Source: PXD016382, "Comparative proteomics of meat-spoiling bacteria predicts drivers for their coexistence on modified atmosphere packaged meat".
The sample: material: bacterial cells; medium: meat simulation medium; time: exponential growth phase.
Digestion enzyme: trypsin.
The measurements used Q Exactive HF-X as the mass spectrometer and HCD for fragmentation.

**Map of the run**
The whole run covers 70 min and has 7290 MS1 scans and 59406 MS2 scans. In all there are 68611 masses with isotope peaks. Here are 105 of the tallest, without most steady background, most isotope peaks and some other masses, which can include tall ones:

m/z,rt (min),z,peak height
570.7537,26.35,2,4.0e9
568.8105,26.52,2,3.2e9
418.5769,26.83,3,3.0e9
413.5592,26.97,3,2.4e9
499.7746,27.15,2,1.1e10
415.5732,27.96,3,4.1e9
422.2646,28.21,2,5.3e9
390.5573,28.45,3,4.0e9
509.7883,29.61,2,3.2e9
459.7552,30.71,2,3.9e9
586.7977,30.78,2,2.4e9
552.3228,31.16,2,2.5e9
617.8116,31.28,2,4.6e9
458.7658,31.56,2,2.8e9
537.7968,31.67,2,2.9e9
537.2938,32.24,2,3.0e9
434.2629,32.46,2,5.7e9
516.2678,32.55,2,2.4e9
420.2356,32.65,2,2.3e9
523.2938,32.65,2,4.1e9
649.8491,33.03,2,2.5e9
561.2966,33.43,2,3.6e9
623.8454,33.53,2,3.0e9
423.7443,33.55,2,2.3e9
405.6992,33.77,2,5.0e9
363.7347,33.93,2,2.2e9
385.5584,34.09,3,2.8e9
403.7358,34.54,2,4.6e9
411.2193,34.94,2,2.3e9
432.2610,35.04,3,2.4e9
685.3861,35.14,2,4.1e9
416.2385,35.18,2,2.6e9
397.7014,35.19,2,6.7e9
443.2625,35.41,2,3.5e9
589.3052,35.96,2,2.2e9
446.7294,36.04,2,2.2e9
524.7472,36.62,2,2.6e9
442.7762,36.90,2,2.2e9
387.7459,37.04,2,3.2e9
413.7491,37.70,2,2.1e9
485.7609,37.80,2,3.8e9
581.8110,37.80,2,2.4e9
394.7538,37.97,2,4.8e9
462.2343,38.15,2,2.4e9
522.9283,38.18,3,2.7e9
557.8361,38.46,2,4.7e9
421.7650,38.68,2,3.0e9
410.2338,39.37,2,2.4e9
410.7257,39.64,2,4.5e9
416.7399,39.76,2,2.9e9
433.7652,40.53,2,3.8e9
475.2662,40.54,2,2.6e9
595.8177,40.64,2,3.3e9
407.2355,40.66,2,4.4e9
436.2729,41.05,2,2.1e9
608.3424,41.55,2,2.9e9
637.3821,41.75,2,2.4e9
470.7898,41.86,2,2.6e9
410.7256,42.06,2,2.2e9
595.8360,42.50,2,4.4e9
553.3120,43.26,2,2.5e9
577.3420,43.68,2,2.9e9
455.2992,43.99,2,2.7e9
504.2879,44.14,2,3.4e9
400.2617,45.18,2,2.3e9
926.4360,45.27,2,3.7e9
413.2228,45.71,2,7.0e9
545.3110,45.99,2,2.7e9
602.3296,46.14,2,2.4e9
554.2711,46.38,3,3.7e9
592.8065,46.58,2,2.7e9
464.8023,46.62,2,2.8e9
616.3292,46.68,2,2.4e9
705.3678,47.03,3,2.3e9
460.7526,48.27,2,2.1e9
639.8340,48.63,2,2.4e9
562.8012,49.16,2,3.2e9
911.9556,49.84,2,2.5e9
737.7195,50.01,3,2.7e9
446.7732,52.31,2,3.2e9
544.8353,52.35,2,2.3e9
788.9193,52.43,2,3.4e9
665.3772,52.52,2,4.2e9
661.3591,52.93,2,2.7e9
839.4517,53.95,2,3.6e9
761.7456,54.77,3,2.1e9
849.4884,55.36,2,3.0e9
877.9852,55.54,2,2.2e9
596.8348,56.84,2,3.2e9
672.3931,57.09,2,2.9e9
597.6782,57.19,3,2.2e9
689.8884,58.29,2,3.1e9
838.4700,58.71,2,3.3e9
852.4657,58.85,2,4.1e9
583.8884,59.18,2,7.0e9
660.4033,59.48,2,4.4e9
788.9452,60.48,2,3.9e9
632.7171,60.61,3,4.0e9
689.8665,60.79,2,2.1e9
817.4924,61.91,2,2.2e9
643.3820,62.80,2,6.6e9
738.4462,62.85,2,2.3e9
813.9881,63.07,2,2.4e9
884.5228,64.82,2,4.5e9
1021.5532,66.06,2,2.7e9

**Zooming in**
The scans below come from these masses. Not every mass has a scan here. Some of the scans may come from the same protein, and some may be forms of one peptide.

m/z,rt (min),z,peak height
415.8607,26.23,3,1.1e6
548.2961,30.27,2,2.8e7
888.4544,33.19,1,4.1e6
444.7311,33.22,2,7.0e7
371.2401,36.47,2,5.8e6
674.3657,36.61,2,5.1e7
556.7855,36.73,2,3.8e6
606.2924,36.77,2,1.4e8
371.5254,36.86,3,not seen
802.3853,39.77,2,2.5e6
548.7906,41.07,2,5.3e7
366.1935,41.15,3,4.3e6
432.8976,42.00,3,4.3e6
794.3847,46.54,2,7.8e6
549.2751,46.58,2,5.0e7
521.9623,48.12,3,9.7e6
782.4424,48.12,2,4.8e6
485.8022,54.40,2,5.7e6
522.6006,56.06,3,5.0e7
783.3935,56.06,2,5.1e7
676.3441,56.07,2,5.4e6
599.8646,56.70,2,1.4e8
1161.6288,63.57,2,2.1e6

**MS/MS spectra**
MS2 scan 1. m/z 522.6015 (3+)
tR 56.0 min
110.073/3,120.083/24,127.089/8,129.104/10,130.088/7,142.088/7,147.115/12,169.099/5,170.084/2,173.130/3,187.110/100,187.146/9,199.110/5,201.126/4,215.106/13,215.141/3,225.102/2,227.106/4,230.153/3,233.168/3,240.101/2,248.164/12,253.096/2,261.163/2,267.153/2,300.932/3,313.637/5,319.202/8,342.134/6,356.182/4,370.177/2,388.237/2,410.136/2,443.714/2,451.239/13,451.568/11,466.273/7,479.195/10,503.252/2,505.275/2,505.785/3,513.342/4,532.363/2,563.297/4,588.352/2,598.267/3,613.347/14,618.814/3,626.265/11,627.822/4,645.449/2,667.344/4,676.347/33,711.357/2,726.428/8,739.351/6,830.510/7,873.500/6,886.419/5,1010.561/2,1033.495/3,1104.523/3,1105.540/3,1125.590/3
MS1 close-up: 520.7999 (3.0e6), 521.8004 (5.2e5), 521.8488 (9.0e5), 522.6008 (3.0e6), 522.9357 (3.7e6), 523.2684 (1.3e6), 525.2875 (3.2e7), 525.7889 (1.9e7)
Ion assignments: imm H (110.07), imm F (120.08), y1-H2O+ (129.10), y1-NH3+ (130.09), y1+ (147.12), a2+ (187.11), internal PE-CO (199.11), b2+ (215.11), internal DH-CO (225.10), internal PE (227.11), y2-H2O+ (230.15), internal FI-CO (233.17), y2+ (248.16), internal DH (253.10), internal FI (261.16), y3+ (319.20), internal PED (342.13), y4+ (466.27), internal PEDH (479.20), y8++ (505.79), y9++ (563.30), y5+ (613.35), y10-H2O++ (618.81), internal PEDHF (626.27), y10++ (627.82), y11-H2O++ (667.34), y11++ (676.35), y6+ (726.43), internal PEDHFI (739.35), y7+ (873.50), y8+ (1010.56), y9+ (1125.59)
Sequence: DVPEDHFIFFATK
Probability correct: 99%
Other candidates: none found

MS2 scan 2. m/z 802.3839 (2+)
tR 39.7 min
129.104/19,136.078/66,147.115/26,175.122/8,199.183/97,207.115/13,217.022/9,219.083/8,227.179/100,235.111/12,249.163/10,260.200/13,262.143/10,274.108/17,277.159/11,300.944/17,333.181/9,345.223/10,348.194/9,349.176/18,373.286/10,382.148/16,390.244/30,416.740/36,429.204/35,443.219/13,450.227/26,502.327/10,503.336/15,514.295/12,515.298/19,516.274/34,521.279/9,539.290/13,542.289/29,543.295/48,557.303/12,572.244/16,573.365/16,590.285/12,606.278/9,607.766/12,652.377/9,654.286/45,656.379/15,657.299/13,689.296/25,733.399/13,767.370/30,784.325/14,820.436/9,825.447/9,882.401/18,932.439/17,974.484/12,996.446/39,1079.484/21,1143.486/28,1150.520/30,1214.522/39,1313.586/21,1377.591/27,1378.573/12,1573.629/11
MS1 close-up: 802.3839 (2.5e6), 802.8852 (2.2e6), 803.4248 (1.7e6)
Ion assignments: y1-H2O+ (129.10), imm Y (136.08), y1+ (147.12), a2+ (199.18), internal YA-CO (207.12), internal AM(+15.99) (219.08), b2+ (227.18), internal YA (235.11), internal LY-CO (249.16), y2+ (262.14), internal LY (277.16), y3+ (349.18), internal YAM(+15.99) (382.15), b3+ (390.24), y4+ (450.23), y10++ (572.24), y6-CH4SO+ (590.29), y11++ (607.77), y6+ (654.29), y12-CH4SO++ (657.30), y12++ (689.30), y7+ (767.37), y8+ (882.40), y9+ (996.45), y10-CH4SO+ (1079.48), y10+ (1143.49), y11-CH4SO+ (1150.52), y11+ (1214.52), y12-CH4SO+ (1313.59), y12+ (1377.59)
Sequence: ILYAM(+15.99)NDLGM(+15.99)TSDK
Probability correct: 99%
Other candidates: none found

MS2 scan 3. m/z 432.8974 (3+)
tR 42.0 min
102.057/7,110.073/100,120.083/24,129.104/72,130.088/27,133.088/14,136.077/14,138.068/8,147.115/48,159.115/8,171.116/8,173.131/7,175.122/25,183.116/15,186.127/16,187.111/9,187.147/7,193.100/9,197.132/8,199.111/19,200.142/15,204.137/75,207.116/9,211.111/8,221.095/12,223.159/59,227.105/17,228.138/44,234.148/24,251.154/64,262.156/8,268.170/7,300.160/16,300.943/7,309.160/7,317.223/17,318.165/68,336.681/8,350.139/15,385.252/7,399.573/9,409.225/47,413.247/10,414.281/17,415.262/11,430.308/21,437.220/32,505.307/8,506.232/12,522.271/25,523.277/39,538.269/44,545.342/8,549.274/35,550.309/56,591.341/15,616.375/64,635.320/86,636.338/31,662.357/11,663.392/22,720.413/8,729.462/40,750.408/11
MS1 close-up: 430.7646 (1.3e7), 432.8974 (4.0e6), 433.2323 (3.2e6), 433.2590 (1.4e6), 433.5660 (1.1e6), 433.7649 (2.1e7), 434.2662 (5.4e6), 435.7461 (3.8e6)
Ion assignments: imm E (102.06), imm F (120.08), imm Y (136.08), y1+ (175.12), b2-NH3+ (183.12), b2+ (200.14), y2+ (262.16), y5-H2O++ (309.16), y5++ (318.17), internal GYE (350.14), y3+ (409.23), y4+ (538.27), b5+ (549.27), y5+ (635.32), b6+ (662.36)
Sequence: AKGYEIPEFSR
Probability correct: 99%
Other candidates: none found
Another precursor seems to contribute: HLADLLGK (2+, m/z 433.76): y1+ (147.12), y2+ (204.14), b2+ (251.15), y3+ (317.22), y4+ (430.31), b4+ (437.22), b5+ (550.31), y6+ (616.38), b6+ (663.39), b7+ (720.41), y7+ (729.46)

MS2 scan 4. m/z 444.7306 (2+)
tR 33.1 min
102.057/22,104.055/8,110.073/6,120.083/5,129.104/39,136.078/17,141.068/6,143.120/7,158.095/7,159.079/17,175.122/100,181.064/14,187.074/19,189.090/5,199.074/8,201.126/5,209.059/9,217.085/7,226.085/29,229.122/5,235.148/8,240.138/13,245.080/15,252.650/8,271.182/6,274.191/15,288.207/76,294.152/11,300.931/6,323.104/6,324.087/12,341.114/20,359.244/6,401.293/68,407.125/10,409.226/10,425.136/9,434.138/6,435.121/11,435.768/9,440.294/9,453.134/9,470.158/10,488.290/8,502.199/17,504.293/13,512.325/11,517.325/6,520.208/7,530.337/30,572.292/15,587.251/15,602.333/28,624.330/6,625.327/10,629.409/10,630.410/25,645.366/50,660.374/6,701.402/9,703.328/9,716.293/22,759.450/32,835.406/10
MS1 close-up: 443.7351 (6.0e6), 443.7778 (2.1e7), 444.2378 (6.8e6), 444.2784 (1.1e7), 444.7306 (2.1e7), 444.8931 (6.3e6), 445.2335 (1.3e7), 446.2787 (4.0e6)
Ion assignments: a1+ (102.06), y1-NH3+ (158.10), y1+ (175.12), internal DE-CO (217.09), b2-H2O+ (226.09), internal DE (245.08), y2-NH3+ (271.18), y2+ (288.21), b3-H2O+ (341.11), y3+ (401.29), b4-H2O+ (470.16), y4-H2O+ (512.33), y4+ (530.34), y5+ (645.37)
Sequence: ENDELIR
Probability correct: 99%
Other candidates: none found

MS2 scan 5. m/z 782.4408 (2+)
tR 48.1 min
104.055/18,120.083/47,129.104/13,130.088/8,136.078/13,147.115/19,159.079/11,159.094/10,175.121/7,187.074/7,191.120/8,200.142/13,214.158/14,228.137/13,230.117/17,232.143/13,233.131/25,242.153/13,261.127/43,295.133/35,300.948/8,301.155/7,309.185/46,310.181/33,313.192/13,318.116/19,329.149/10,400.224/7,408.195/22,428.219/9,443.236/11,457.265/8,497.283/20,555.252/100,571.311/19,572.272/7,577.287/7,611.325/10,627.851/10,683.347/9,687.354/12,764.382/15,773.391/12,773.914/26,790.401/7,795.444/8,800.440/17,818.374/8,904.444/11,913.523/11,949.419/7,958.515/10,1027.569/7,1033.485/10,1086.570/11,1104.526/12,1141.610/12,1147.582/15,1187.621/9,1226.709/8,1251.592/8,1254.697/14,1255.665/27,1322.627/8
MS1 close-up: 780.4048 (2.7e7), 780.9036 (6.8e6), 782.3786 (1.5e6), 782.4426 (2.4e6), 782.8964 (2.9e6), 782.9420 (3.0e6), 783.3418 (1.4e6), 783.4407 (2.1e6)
Ion assignments: y1-H2O+ (129.10), y1-NH3+ (130.09), imm Y (136.08), y1+ (147.12), internal ASA (230.12), y2+ (310.18), b9++ (457.27), b11++ (571.31), b12++ (627.85), b7+ (687.35), b8+ (800.44), b9+ (913.52), b10+ (1027.57), b11+ (1141.61), a12+ (1226.71), b12+ (1254.70)
Sequence: RDASASVILNNLYK
Probability correct: 99%
Other candidates: none found
Another precursor seems to contribute: QLAFAENGGVVMDGR (2+, m/z 782.39): y1+ (175.12), y2+ (232.14), b2+ (242.15), b3+ (313.19), y5+ (577.29), y8+ (790.40), y9+ (904.44), y10+ (1033.49), b11+ (1086.57), y11+ (1104.53), y12+ (1251.59), y13+ (1322.63)

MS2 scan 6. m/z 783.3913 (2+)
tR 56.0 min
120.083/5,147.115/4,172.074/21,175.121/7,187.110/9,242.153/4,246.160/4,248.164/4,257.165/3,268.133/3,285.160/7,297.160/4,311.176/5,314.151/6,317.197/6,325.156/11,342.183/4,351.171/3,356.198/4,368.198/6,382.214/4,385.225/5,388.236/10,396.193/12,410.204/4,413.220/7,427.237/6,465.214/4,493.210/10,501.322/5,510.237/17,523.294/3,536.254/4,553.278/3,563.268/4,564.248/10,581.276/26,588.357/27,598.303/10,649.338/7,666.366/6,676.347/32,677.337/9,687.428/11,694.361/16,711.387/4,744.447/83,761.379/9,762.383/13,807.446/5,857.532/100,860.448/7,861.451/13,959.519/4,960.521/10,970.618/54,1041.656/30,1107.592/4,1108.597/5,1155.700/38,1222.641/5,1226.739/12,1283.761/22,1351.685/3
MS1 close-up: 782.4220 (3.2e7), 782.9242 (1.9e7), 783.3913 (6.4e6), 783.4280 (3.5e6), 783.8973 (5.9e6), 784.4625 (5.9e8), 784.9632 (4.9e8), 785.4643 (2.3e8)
Ion assignments: imm F (120.08), y1+ (147.12), a2+ (187.11), y2+ (248.16), y11++ (676.35), y11+ (1351.69)
Sequence: DVPEDHFIFFATK
Probability correct: 40%
Other candidates: none found

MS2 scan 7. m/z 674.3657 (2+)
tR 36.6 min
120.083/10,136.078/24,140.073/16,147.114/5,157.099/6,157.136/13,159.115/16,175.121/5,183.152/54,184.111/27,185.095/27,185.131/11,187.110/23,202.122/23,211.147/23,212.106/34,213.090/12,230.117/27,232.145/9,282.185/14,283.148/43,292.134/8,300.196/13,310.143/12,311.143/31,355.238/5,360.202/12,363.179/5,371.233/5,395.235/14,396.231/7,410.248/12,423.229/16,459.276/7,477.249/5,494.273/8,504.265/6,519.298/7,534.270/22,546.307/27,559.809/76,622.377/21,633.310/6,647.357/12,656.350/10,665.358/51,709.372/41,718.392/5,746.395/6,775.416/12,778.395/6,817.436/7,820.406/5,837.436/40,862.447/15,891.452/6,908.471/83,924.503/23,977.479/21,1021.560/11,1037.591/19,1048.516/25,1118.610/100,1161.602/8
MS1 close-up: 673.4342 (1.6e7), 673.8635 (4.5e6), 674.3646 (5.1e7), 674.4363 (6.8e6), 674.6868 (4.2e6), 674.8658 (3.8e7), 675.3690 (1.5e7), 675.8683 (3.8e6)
Ion assignments: imm Y (136.08), internal IA-CO (157.14), y1+ (175.12), internal PI-CO (183.15), internal IA (185.13), a2+ (202.12), internal PI (211.15), b2-H2O+ (212.11), b2-NH3+ (213.09), b2+ (230.12), y2+ (232.15), internal PIA (282.19), internal QY (292.13), b3-NH3+ (310.14), y3+ (360.20), internal PIAQ (410.25), b4-NH3+ (423.23), y4+ (459.28), b5-NH3+ (494.27), y5+ (546.31), y10++ (559.81), p-H2O++ (665.36), y6+ (709.37), y7-NH3+ (820.41), y7+ (837.44), y8-NH3+ (891.45), y8+ (908.47), y9+ (1021.56), y10+ (1118.61)
Sequence: QTPIAQYSVQGR
Probability correct: 99%
Other candidates: none found
Another precursor seems to contribute: SVIADSGAIGGTGSR (2+, m/z 674.36): b2+ (187.11), b3+ (300.20), b4+ (371.23), y5+ (477.25), y6+ (534.27), y7+ (647.36), y8+ (718.39), y9+ (775.42), y10+ (862.45), y11+ (977.48), y12+ (1048.52), y13+ (1161.60)

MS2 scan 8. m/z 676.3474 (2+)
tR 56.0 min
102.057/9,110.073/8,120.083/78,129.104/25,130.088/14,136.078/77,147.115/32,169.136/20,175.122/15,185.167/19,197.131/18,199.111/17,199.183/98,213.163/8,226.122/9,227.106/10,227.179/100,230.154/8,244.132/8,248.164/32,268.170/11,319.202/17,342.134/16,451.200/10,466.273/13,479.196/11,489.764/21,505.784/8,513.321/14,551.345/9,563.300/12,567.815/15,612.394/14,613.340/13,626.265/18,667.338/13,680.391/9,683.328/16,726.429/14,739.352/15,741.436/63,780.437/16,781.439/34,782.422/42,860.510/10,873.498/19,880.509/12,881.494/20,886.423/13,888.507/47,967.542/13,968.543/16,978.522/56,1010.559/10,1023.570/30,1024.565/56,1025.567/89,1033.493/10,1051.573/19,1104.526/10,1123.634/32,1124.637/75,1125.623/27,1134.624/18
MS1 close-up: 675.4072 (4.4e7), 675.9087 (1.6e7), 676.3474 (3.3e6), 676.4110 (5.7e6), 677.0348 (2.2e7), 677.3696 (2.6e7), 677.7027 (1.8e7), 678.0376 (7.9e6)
Against scan 1, the neutral mass is about 214.10 Da lighter. The two peak together, so the shorter may have broken off the longer in the ion source. Shared peaks include that scan's y3+, y4+, y5+, y6+, y7+, y8+, y8++ and y9++.
Ion assignments: imm E (102.06), imm H (110.07), imm F (120.08), y1-H2O+ (129.10), y1-NH3+ (130.09), y1+ (147.12), a2+ (199.11), b2+ (227.11), y2-H2O+ (230.15), y2+ (248.16), y3+ (319.20), b3+ (342.13), a4+ (451.20), y4+ (466.27), b4+ (479.20), y8++ (505.78), y9++ (563.30), y5+ (613.34), b5+ (626.27), p-H2O++ (667.34), y6+ (726.43), b6+ (739.35), y7+ (873.50), b7+ (886.42), y8+ (1010.56), b8+ (1033.49), b9+ (1104.53)
Sequence: PEDHFIFFATK
Probability correct: 99%
Other candidates: none found

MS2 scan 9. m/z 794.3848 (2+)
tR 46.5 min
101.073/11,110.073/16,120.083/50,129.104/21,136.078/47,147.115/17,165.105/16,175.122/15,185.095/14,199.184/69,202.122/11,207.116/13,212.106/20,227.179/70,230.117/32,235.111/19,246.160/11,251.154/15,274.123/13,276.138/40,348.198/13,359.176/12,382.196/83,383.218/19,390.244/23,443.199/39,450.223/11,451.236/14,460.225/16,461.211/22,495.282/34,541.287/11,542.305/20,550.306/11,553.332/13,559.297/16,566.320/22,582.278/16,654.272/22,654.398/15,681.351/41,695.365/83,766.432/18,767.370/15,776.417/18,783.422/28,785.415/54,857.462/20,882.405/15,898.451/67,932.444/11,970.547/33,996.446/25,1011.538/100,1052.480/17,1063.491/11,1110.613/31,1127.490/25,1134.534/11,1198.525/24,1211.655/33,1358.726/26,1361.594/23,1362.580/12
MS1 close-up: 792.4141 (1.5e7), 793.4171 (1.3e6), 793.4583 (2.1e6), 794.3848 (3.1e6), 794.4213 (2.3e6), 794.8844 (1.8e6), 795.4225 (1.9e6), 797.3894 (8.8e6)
Against scan 2, the neutral mass is about 16.00 Da lighter. The peaks in common include scan 2's b2+, b3+, y1+, y4+, y7+, y8+ and y9+. Moved by the same mass: that scan's y10+ to 1127.49, y11+ to 1198.53, y12+ to 1361.59.
Ion assignments: y1-H2O+ (129.10), imm Y (136.08), y1+ (147.12), a2+ (199.18), b2+ (227.18), internal LYA (348.20), b3+ (390.24), y4+ (450.22), y7+ (767.37), y8+ (882.41), y9-CH4SO+ (932.44), y9+ (996.45), y10-CH4SO+ (1063.49), y10+ (1127.49), y11-CH4SO+ (1134.53), y11+ (1198.53), y12+ (1361.59)
Sequence: ILYAMNDLGM(+15.99)TSDK
Probability correct: 99%
Other candidates: none found

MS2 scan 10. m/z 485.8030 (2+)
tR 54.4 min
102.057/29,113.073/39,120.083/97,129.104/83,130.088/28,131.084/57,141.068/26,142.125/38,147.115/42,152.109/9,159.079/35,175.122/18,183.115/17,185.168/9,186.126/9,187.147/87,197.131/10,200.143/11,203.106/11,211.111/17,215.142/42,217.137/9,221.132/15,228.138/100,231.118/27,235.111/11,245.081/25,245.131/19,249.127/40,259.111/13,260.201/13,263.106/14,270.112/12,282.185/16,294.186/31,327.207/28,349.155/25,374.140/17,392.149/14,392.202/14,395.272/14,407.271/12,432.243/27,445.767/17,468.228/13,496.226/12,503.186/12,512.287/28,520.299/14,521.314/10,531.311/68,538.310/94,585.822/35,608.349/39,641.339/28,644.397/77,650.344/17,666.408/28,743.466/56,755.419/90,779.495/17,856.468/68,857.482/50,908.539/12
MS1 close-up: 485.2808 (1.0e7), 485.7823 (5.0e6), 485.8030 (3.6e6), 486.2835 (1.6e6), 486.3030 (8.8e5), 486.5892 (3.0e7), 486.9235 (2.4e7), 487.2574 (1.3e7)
Ion assignments: y1+ (175.12), a2+ (200.14), b2-NH3+ (211.11), b2+ (228.14), b3+ (327.21), y3+ (432.24), y4+ (531.31), y5+ (644.40), y6+ (743.47)
Sequence: LNVLVAWR
Probability correct: 99%
Other candidates: none found
Another precursor seems to contribute: GTEFDELKPFFK (3+, m/z 486.59): y1+ (147.12), b2+ (159.08), y2+ (294.19), y4+ (538.31), y5+ (666.41), y6+ (779.50), y7+ (908.54)

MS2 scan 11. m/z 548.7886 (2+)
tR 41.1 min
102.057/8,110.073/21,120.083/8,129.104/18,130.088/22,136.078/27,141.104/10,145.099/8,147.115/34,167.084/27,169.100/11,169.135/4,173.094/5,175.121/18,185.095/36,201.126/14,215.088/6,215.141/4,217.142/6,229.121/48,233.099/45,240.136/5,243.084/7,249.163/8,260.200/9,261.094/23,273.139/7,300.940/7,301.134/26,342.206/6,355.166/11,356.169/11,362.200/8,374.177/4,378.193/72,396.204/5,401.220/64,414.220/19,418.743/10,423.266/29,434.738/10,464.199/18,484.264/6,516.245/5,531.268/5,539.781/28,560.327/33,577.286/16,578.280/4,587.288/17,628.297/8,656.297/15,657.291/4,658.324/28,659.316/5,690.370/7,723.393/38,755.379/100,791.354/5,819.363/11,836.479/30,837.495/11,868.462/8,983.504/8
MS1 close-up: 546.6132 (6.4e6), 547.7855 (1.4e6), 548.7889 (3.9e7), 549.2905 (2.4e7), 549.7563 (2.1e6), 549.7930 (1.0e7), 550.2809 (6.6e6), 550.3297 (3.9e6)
Ion assignments: a1+ (102.06), imm H (110.07), y1-H2O+ (129.10), y1-NH3+ (130.09), imm Y (136.08), y1+ (147.12), a2+ (233.10), b2-H2O+ (243.08), y2+ (260.20), b2+ (261.09), b3-H2O+ (356.17), y5++ (362.20), b3+ (374.18), internal LYH (414.22), y6++ (418.74), y3+ (423.27), internal YHY (464.20), y7++ (484.26), p-H2O++ (539.78), y4+ (560.33), internal LYHY (577.29), b5-H2O+ (656.30), y5+ (723.39), b6-H2O+ (819.36), y6+ (836.48)
Sequence: EMLYHYLK
Probability correct: 99%
Other candidates: none found

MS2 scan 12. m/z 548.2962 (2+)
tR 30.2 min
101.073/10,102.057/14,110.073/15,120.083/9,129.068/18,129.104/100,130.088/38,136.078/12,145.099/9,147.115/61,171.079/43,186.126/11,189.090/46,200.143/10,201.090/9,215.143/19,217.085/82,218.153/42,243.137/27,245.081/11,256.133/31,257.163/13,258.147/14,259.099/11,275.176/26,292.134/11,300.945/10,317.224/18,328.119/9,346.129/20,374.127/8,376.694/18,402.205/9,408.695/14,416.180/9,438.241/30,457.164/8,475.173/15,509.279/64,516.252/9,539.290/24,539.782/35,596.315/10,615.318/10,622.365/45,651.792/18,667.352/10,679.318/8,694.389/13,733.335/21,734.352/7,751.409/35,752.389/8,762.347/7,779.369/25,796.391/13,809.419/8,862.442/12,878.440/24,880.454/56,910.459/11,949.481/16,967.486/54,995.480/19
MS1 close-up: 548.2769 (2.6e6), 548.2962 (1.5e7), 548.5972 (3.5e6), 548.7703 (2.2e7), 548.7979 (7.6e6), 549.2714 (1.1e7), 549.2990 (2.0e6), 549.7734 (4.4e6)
Ion assignments: imm E (102.06), imm F (120.08), y1-H2O+ (129.10), y1-NH3+ (130.09), y1+ (147.12), b2+ (186.13), y2-H2O+ (200.14), y2+ (218.15), y3+ (317.22), b4+ (402.21), p-H2O++ (539.29), p-NH3++ (539.78), y6+ (694.39), b7-NH3+ (762.35), b7+ (779.37), y7+ (809.42), b8+ (878.44), y8+ (910.46), b9+ (949.48), y9+ (967.49)
Sequence: KGTDTFEVAK
Probability correct: 99%
Other candidates: none found
Another precursor seems to contribute: TDEEIAYQK (2+, m/z 548.77): b2+ (217.09), y2+ (275.18), b3+ (346.13), y3+ (438.24), b4+ (475.17), y4+ (509.28), y5+ (622.37), y6+ (751.41), y7+ (880.45), y8+ (995.48)

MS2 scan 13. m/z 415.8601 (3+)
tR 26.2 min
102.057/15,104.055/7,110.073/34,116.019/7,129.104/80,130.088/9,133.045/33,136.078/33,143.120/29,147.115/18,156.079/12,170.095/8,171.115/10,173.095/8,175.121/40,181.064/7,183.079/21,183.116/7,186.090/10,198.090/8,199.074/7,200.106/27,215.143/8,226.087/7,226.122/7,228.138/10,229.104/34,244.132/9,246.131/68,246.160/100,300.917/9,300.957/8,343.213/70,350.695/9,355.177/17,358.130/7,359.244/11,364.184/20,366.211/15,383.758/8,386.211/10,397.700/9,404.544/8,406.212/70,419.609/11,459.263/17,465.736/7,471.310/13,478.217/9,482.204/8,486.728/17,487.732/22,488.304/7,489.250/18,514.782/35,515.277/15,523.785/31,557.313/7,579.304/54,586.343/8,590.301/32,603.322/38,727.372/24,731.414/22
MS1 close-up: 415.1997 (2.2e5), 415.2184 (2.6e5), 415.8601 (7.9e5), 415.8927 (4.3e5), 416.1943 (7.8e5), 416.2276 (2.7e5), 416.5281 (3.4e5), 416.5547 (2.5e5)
Ion assignments: imm M (104.06), imm H (110.07), a1+ (133.05), y1+ (175.12), a2+ (246.13), y2+ (246.16), y6-H2O++ (355.18), y6++ (364.18), y8-NH3++ (478.22), y8++ (486.73), y4+ (489.25), y5+ (590.30)
Sequence: C(+57.02)LNMHTQDAR
Probability correct: 99%
Other candidates: none found

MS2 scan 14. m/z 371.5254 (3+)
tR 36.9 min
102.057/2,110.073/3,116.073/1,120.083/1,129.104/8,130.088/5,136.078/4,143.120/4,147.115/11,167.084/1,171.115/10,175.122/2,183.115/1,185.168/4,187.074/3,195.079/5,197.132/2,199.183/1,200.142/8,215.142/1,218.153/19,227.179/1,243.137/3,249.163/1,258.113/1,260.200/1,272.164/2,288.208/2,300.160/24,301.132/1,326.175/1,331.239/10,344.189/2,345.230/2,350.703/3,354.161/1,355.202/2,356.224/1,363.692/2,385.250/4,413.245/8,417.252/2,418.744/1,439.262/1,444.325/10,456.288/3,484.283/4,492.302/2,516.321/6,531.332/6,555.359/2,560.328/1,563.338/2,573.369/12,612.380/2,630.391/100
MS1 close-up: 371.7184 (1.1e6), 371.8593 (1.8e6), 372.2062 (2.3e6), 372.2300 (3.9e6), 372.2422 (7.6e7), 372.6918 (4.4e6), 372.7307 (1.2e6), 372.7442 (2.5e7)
Relative to scan 11, the neutral mass is about 15.99 Da heavier. Shared peaks include scan 11's y1+, y2+, y4+ and y6++.
Ion assignments: a1+ (102.06), imm H (110.07), y1-NH3+ (130.09), imm Y (136.08), y1+ (147.12), y2+ (260.20), y6++ (418.74), y4+ (560.33)
Sequence: EM(+15.99)LYHYLK
Probability correct: 90%
Other candidates: none found

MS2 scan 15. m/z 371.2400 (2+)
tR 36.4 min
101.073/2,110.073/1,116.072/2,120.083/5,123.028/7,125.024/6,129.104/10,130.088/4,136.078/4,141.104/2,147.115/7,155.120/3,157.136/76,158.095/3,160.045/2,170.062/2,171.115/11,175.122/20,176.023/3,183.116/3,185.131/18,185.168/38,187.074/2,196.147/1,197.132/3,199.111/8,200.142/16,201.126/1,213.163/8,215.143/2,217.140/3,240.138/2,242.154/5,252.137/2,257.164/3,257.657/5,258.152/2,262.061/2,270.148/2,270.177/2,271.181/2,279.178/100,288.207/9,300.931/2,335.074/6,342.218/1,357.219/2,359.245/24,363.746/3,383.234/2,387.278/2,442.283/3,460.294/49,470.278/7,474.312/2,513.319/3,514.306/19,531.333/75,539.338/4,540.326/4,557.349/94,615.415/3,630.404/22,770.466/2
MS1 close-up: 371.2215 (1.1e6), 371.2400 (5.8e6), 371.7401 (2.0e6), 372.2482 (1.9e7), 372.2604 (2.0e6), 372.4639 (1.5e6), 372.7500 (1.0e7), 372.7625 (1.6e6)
Ion assignments: a2+ (157.14), y1-NH3+ (158.10), internal PT-CO (171.12), y1+ (175.12), b2+ (185.13), internal PT (199.11), internal PTA-H2O (252.14), internal PTA (270.15), y2-NH3+ (271.18), y5++ (279.18), y2+ (288.21), y3-NH3+ (342.22), y3+ (359.25), b4+ (383.23), y4-H2O+ (442.28), y4+ (460.29), y5-H2O+ (539.34), y5-NH3+ (540.33), y5+ (557.35)
Sequence: AIPTALR
Probability correct: 95%
Other candidates: none found

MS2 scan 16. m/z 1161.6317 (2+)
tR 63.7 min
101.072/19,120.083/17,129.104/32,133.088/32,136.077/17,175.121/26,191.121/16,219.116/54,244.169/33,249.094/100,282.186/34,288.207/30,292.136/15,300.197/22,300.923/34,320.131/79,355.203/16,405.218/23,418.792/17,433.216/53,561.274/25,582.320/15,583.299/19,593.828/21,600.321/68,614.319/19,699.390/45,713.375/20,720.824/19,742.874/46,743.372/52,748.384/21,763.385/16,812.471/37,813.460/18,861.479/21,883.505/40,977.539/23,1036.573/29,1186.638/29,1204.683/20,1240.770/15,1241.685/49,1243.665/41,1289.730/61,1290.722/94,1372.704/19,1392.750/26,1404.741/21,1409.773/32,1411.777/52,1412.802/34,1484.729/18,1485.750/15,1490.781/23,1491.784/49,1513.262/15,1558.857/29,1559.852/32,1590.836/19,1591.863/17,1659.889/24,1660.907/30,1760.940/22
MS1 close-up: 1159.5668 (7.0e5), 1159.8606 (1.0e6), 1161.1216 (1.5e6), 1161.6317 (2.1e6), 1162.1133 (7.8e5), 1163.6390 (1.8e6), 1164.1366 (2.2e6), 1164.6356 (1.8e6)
Ion assignments: imm Q (101.07), imm F (120.08), y1-H2O+ (129.10), y2+ (244.17), b2+ (249.09), a3+ (292.14), b3+ (320.13), y3-NH3+ (355.20), a4+ (405.22), b4+ (433.22), b5+ (561.27), y5-NH3+ (583.30), y5+ (600.32), y6+ (699.39), b7+ (763.39), y7+ (812.47), y8+ (883.51), y11+ (1241.69), y13+ (1411.78), y14+ (1558.86), y14+ 13C (1559.85), y15+ (1659.89), y16+ (1760.94)
Sequence: M(+15.99)TALQTTFGINMLALVNNQPK selected as M+1
Probability correct: 90%
Other candidates: none found

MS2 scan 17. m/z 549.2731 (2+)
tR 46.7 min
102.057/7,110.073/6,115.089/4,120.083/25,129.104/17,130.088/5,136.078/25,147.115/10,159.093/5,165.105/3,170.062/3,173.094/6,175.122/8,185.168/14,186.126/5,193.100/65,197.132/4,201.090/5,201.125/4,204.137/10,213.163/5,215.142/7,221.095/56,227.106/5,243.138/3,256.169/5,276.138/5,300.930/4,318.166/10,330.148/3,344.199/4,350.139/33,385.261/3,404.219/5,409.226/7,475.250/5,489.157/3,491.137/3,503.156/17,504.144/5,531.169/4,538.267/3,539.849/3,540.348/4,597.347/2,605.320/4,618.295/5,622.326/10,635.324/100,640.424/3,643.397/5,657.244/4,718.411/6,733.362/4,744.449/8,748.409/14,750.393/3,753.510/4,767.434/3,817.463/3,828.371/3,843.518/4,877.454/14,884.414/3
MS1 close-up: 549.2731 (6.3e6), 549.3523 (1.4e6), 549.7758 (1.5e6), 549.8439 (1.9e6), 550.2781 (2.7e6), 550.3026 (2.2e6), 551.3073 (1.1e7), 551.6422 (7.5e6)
Compared with scan 3, this peptide measures about 199.14 Da lighter. Shared peaks include that scan's y1+, y3+, y4+, y5+ and y5++. Moved by the same mass: that scan's b5+ to 350.14 (b3+ here).
Ion assignments: imm E (102.06), imm F (120.08), imm Y (136.08), y1+ (175.12), a2+ (193.10), internal EI-CO (215.14), b2+ (221.10), internal PE (227.11), internal EI (243.14), y5++ (318.17), b3+ (350.14), y3+ (409.23), y4+ (538.27), y5-NH3+ (618.30), y5+ (635.32), y6+ (748.41), y7+ (877.45)
Sequence: GYEIPEFSR
Probability correct: 98%
Other candidates: none found

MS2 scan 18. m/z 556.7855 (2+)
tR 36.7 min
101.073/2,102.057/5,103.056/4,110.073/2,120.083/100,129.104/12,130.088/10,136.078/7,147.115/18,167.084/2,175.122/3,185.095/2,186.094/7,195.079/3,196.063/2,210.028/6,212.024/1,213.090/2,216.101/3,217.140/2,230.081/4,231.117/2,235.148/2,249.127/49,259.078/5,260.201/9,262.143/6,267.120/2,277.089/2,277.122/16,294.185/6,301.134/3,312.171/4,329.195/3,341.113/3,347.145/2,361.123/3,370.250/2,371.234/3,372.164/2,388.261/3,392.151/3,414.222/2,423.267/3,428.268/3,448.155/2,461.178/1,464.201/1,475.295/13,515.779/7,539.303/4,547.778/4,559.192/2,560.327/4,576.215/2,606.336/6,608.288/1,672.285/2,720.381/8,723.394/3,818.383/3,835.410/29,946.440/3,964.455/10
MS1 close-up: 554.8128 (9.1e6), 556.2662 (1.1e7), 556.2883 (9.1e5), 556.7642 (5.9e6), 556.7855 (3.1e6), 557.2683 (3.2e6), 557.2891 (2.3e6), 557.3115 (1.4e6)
The same neutral mass as scan 14, at another charge and at about the same time. Recurring here: that scan's y1+, y2+ and y4+.
Ion assignments: a1+ (102.06), imm H (110.07), y1-H2O+ (129.10), y1-NH3+ (130.09), imm Y (136.08), y1+ (147.12), b2-CH4SO+ (213.09), b2-H2O+ (259.08), y2+ (260.20), b2+ (277.09), b3-H2O+ (372.16), y3+ (423.27), p-H2O++ (547.78), y4+ (560.33), b5-H2O+ (672.29), y5+ (723.39)
Sequence: EM(+15.99)LYHYLK
Probability correct: 99%
Other candidates: none found
Another precursor seems to contribute: FEDNMSQIK (2+, m/z 556.27): b2+ (277.12), y3+ (388.26), b3+ (392.15), y4+ (475.30), y5+ (606.34), y6+ (720.38), y7+ (835.41), y8+ (964.46)

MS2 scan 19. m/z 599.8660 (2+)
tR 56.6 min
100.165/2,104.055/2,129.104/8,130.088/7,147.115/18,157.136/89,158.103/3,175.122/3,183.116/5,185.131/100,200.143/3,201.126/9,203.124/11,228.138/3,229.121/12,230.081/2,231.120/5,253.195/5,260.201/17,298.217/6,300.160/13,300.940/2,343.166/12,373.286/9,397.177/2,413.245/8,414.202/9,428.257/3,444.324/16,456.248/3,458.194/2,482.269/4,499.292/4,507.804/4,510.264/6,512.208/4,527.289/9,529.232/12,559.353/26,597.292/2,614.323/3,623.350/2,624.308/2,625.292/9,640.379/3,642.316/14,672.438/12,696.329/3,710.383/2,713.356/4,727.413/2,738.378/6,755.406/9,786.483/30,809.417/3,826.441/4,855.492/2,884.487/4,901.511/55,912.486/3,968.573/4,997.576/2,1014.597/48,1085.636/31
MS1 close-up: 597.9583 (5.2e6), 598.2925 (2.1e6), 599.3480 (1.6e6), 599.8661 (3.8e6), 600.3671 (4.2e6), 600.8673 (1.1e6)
Ion assignments: y1-H2O+ (129.10), y1-NH3+ (130.09), y1+ (147.12), a2+ (157.14), b2+ (185.13), internal NI-CO (200.14), internal LD-CO (201.13), internal NI (228.14), internal LD (229.12), internal DN (230.08), y2+ (260.20), b3+ (298.22), internal ALD (300.16), internal LDN (343.17), y3+ (373.29), b4+ (413.25), internal ALDN (414.20), y4+ (444.32), internal LDNI (456.25), internal DNID (458.19), y9-NH3++ (499.29), y9++ (507.80), b5-NH3+ (510.26), b5+ (527.29), y5+ (559.35), b6-NH3+ (623.35), b6+ (640.38), y6+ (672.44), a7+ (727.41), b7-NH3+ (738.38), b7+ (755.41), y7+ (786.48), b8-NH3+ (809.42), b8+ (826.44), y8-NH3+ (884.49), y8+ (901.51), y9-NH3+ (997.58), y9+ (1014.60), y10+ (1085.64)
Sequence: IALDNIDAIIK
Probability correct: 99%
Other candidates: none found

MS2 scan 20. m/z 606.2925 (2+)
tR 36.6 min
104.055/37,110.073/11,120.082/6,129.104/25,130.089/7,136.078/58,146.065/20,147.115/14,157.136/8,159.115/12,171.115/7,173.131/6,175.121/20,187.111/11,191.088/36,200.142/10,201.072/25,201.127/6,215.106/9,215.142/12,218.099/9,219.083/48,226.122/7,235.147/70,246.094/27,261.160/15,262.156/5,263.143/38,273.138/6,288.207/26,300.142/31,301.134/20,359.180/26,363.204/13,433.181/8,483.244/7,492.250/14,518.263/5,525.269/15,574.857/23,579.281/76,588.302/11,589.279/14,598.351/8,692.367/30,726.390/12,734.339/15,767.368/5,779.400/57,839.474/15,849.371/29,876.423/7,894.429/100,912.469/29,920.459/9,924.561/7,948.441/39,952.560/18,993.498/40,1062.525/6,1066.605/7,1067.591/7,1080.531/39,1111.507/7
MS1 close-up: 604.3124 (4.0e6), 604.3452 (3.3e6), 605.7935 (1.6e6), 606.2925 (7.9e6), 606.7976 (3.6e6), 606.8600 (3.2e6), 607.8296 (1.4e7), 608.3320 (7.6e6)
Ion assignments: imm M (104.06), internal SV-CO (159.12), internal SI-CO (173.13), y1+ (175.12), internal SV (187.11), a2+ (191.09), b2-H2O+ (201.07), internal SI (201.13), internal VD (215.11), b2+ (219.08), y2+ (262.16), b3-H2O+ (300.14), y3+ (363.20), b4+ (433.18), y4+ (492.25), y5+ (579.28), y6+ (692.37), y7+ (779.40), b8+ (849.37), y8-H2O+ (876.42), y8+ (894.43), y9+ (993.50), y10-H2O+ (1062.53), y10+ (1080.53)
Sequence: MSVDSISETSR
Probability correct: 99%
Other candidates: none found

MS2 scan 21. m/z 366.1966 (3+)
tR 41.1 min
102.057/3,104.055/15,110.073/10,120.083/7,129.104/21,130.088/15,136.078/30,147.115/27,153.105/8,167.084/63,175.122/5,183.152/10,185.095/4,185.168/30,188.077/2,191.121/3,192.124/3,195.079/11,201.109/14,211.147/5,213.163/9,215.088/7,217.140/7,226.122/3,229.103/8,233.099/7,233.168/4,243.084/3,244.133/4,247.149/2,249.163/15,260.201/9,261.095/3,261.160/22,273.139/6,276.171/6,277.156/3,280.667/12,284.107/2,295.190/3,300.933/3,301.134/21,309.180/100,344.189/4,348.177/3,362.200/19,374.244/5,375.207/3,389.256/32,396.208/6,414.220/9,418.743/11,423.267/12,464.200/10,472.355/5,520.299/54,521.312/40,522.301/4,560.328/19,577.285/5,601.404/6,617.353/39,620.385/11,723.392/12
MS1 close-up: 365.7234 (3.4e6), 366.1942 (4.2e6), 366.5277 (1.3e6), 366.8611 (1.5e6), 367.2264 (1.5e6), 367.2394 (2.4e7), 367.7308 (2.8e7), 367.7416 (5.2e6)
Same neutral mass as scan 11, in a different charge state and at about the same time. Shared peaks include scan 11's b2+, y1+, y2+, y3+, y4+, y5+, y5++ and y6++.
Ion assignments: a1+ (102.06), imm M (104.06), imm H (110.07), y1-H2O+ (129.10), y1-NH3+ (130.09), imm Y (136.08), y1+ (147.12), a2+ (233.10), b2-H2O+ (243.08), y2+ (260.20), b2+ (261.10), y4++ (280.67), y5++ (362.20), internal LYH (414.22), y6++ (418.74), y3+ (423.27), internal YHY (464.20), y4+ (560.33), internal LYHY (577.29), y5+ (723.39)
Sequence: EMLYHYLK
Probability correct: 90%
Other candidates: none found

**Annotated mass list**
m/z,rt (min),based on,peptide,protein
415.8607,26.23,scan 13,C(+57.02)LNMHTQDAR,ydfG
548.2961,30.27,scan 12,KGTDTFEVAK,HTH cro/C1-type domain-containing protein (A0A1D2LX34)
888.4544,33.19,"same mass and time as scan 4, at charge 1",ENDELIR,gyrA
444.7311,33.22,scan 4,ENDELIR,gyrA
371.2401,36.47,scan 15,AIPTALR,HTH cro/C1-type domain-containing protein (A0A1D2LX34)
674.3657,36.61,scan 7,QTPIAQYSVQGR,gyrA
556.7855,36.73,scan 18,EM(+15.99)LYHYLK,gyrA
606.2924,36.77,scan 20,MSVDSISETSR,gyrA
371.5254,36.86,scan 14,EM(+15.99)LYHYLK,gyrA
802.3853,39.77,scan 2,ILYAM(+15.99)NDLGM(+15.99)TSDK,gyrA
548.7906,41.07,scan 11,EMLYHYLK,gyrA
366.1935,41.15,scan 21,EMLYHYLK,gyrA
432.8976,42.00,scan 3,AKGYEIPEFSR,gyrA
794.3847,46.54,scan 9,ILYAMNDLGM(+15.99)TSDK,gyrA
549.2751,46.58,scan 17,GYEIPEFSR,gyrA
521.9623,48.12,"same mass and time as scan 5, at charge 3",RDASASVILNNLYK,gyrA
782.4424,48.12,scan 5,RDASASVILNNLYK,gyrA
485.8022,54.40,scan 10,LNVLVAWR,ydfG
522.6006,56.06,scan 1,DVPEDHFIFFATK,gyrA
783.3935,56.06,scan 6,DVPEDHFIFFATK (only a guess),"gyrA, if the peptide is right"
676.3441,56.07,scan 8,PEDHFIFFATK,gyrA
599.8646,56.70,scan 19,IALDNIDAIIK,gyrA
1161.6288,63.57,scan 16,M(+15.99)TALQTTFGINMLALVNNQPK selected as M+1,gyrA

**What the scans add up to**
- Scans 1, 2, 3, 4, 5, 7, 8, 9, 11, 14, 16, 17, 18, 19, 20 and 21: 12 peptides of DNA gyrase subunit A (gyrA, A0A2X0Q2P5). These scans cover residues 49-62, 309-343, 349-356, 385-395, 569-579, 606-618, 645-651, 722-733 and 774-784 of its 847 residues. Scan 6 may belong here too.
- Scans 10 and 13: 2 peptides of Carboxymuconolactone decarboxylase family protein (ydfG, A0A1D2LRB8). These scans cover residues 52-61 and 70-77 of its 146 residues.
- Scans 12 and 15: 2 peptides of HTH cro/C1-type domain-containing protein (BTBSAS_10123, A0A1D2LX34). These scans cover residues 103-112 and 147-153 of its 202 residues.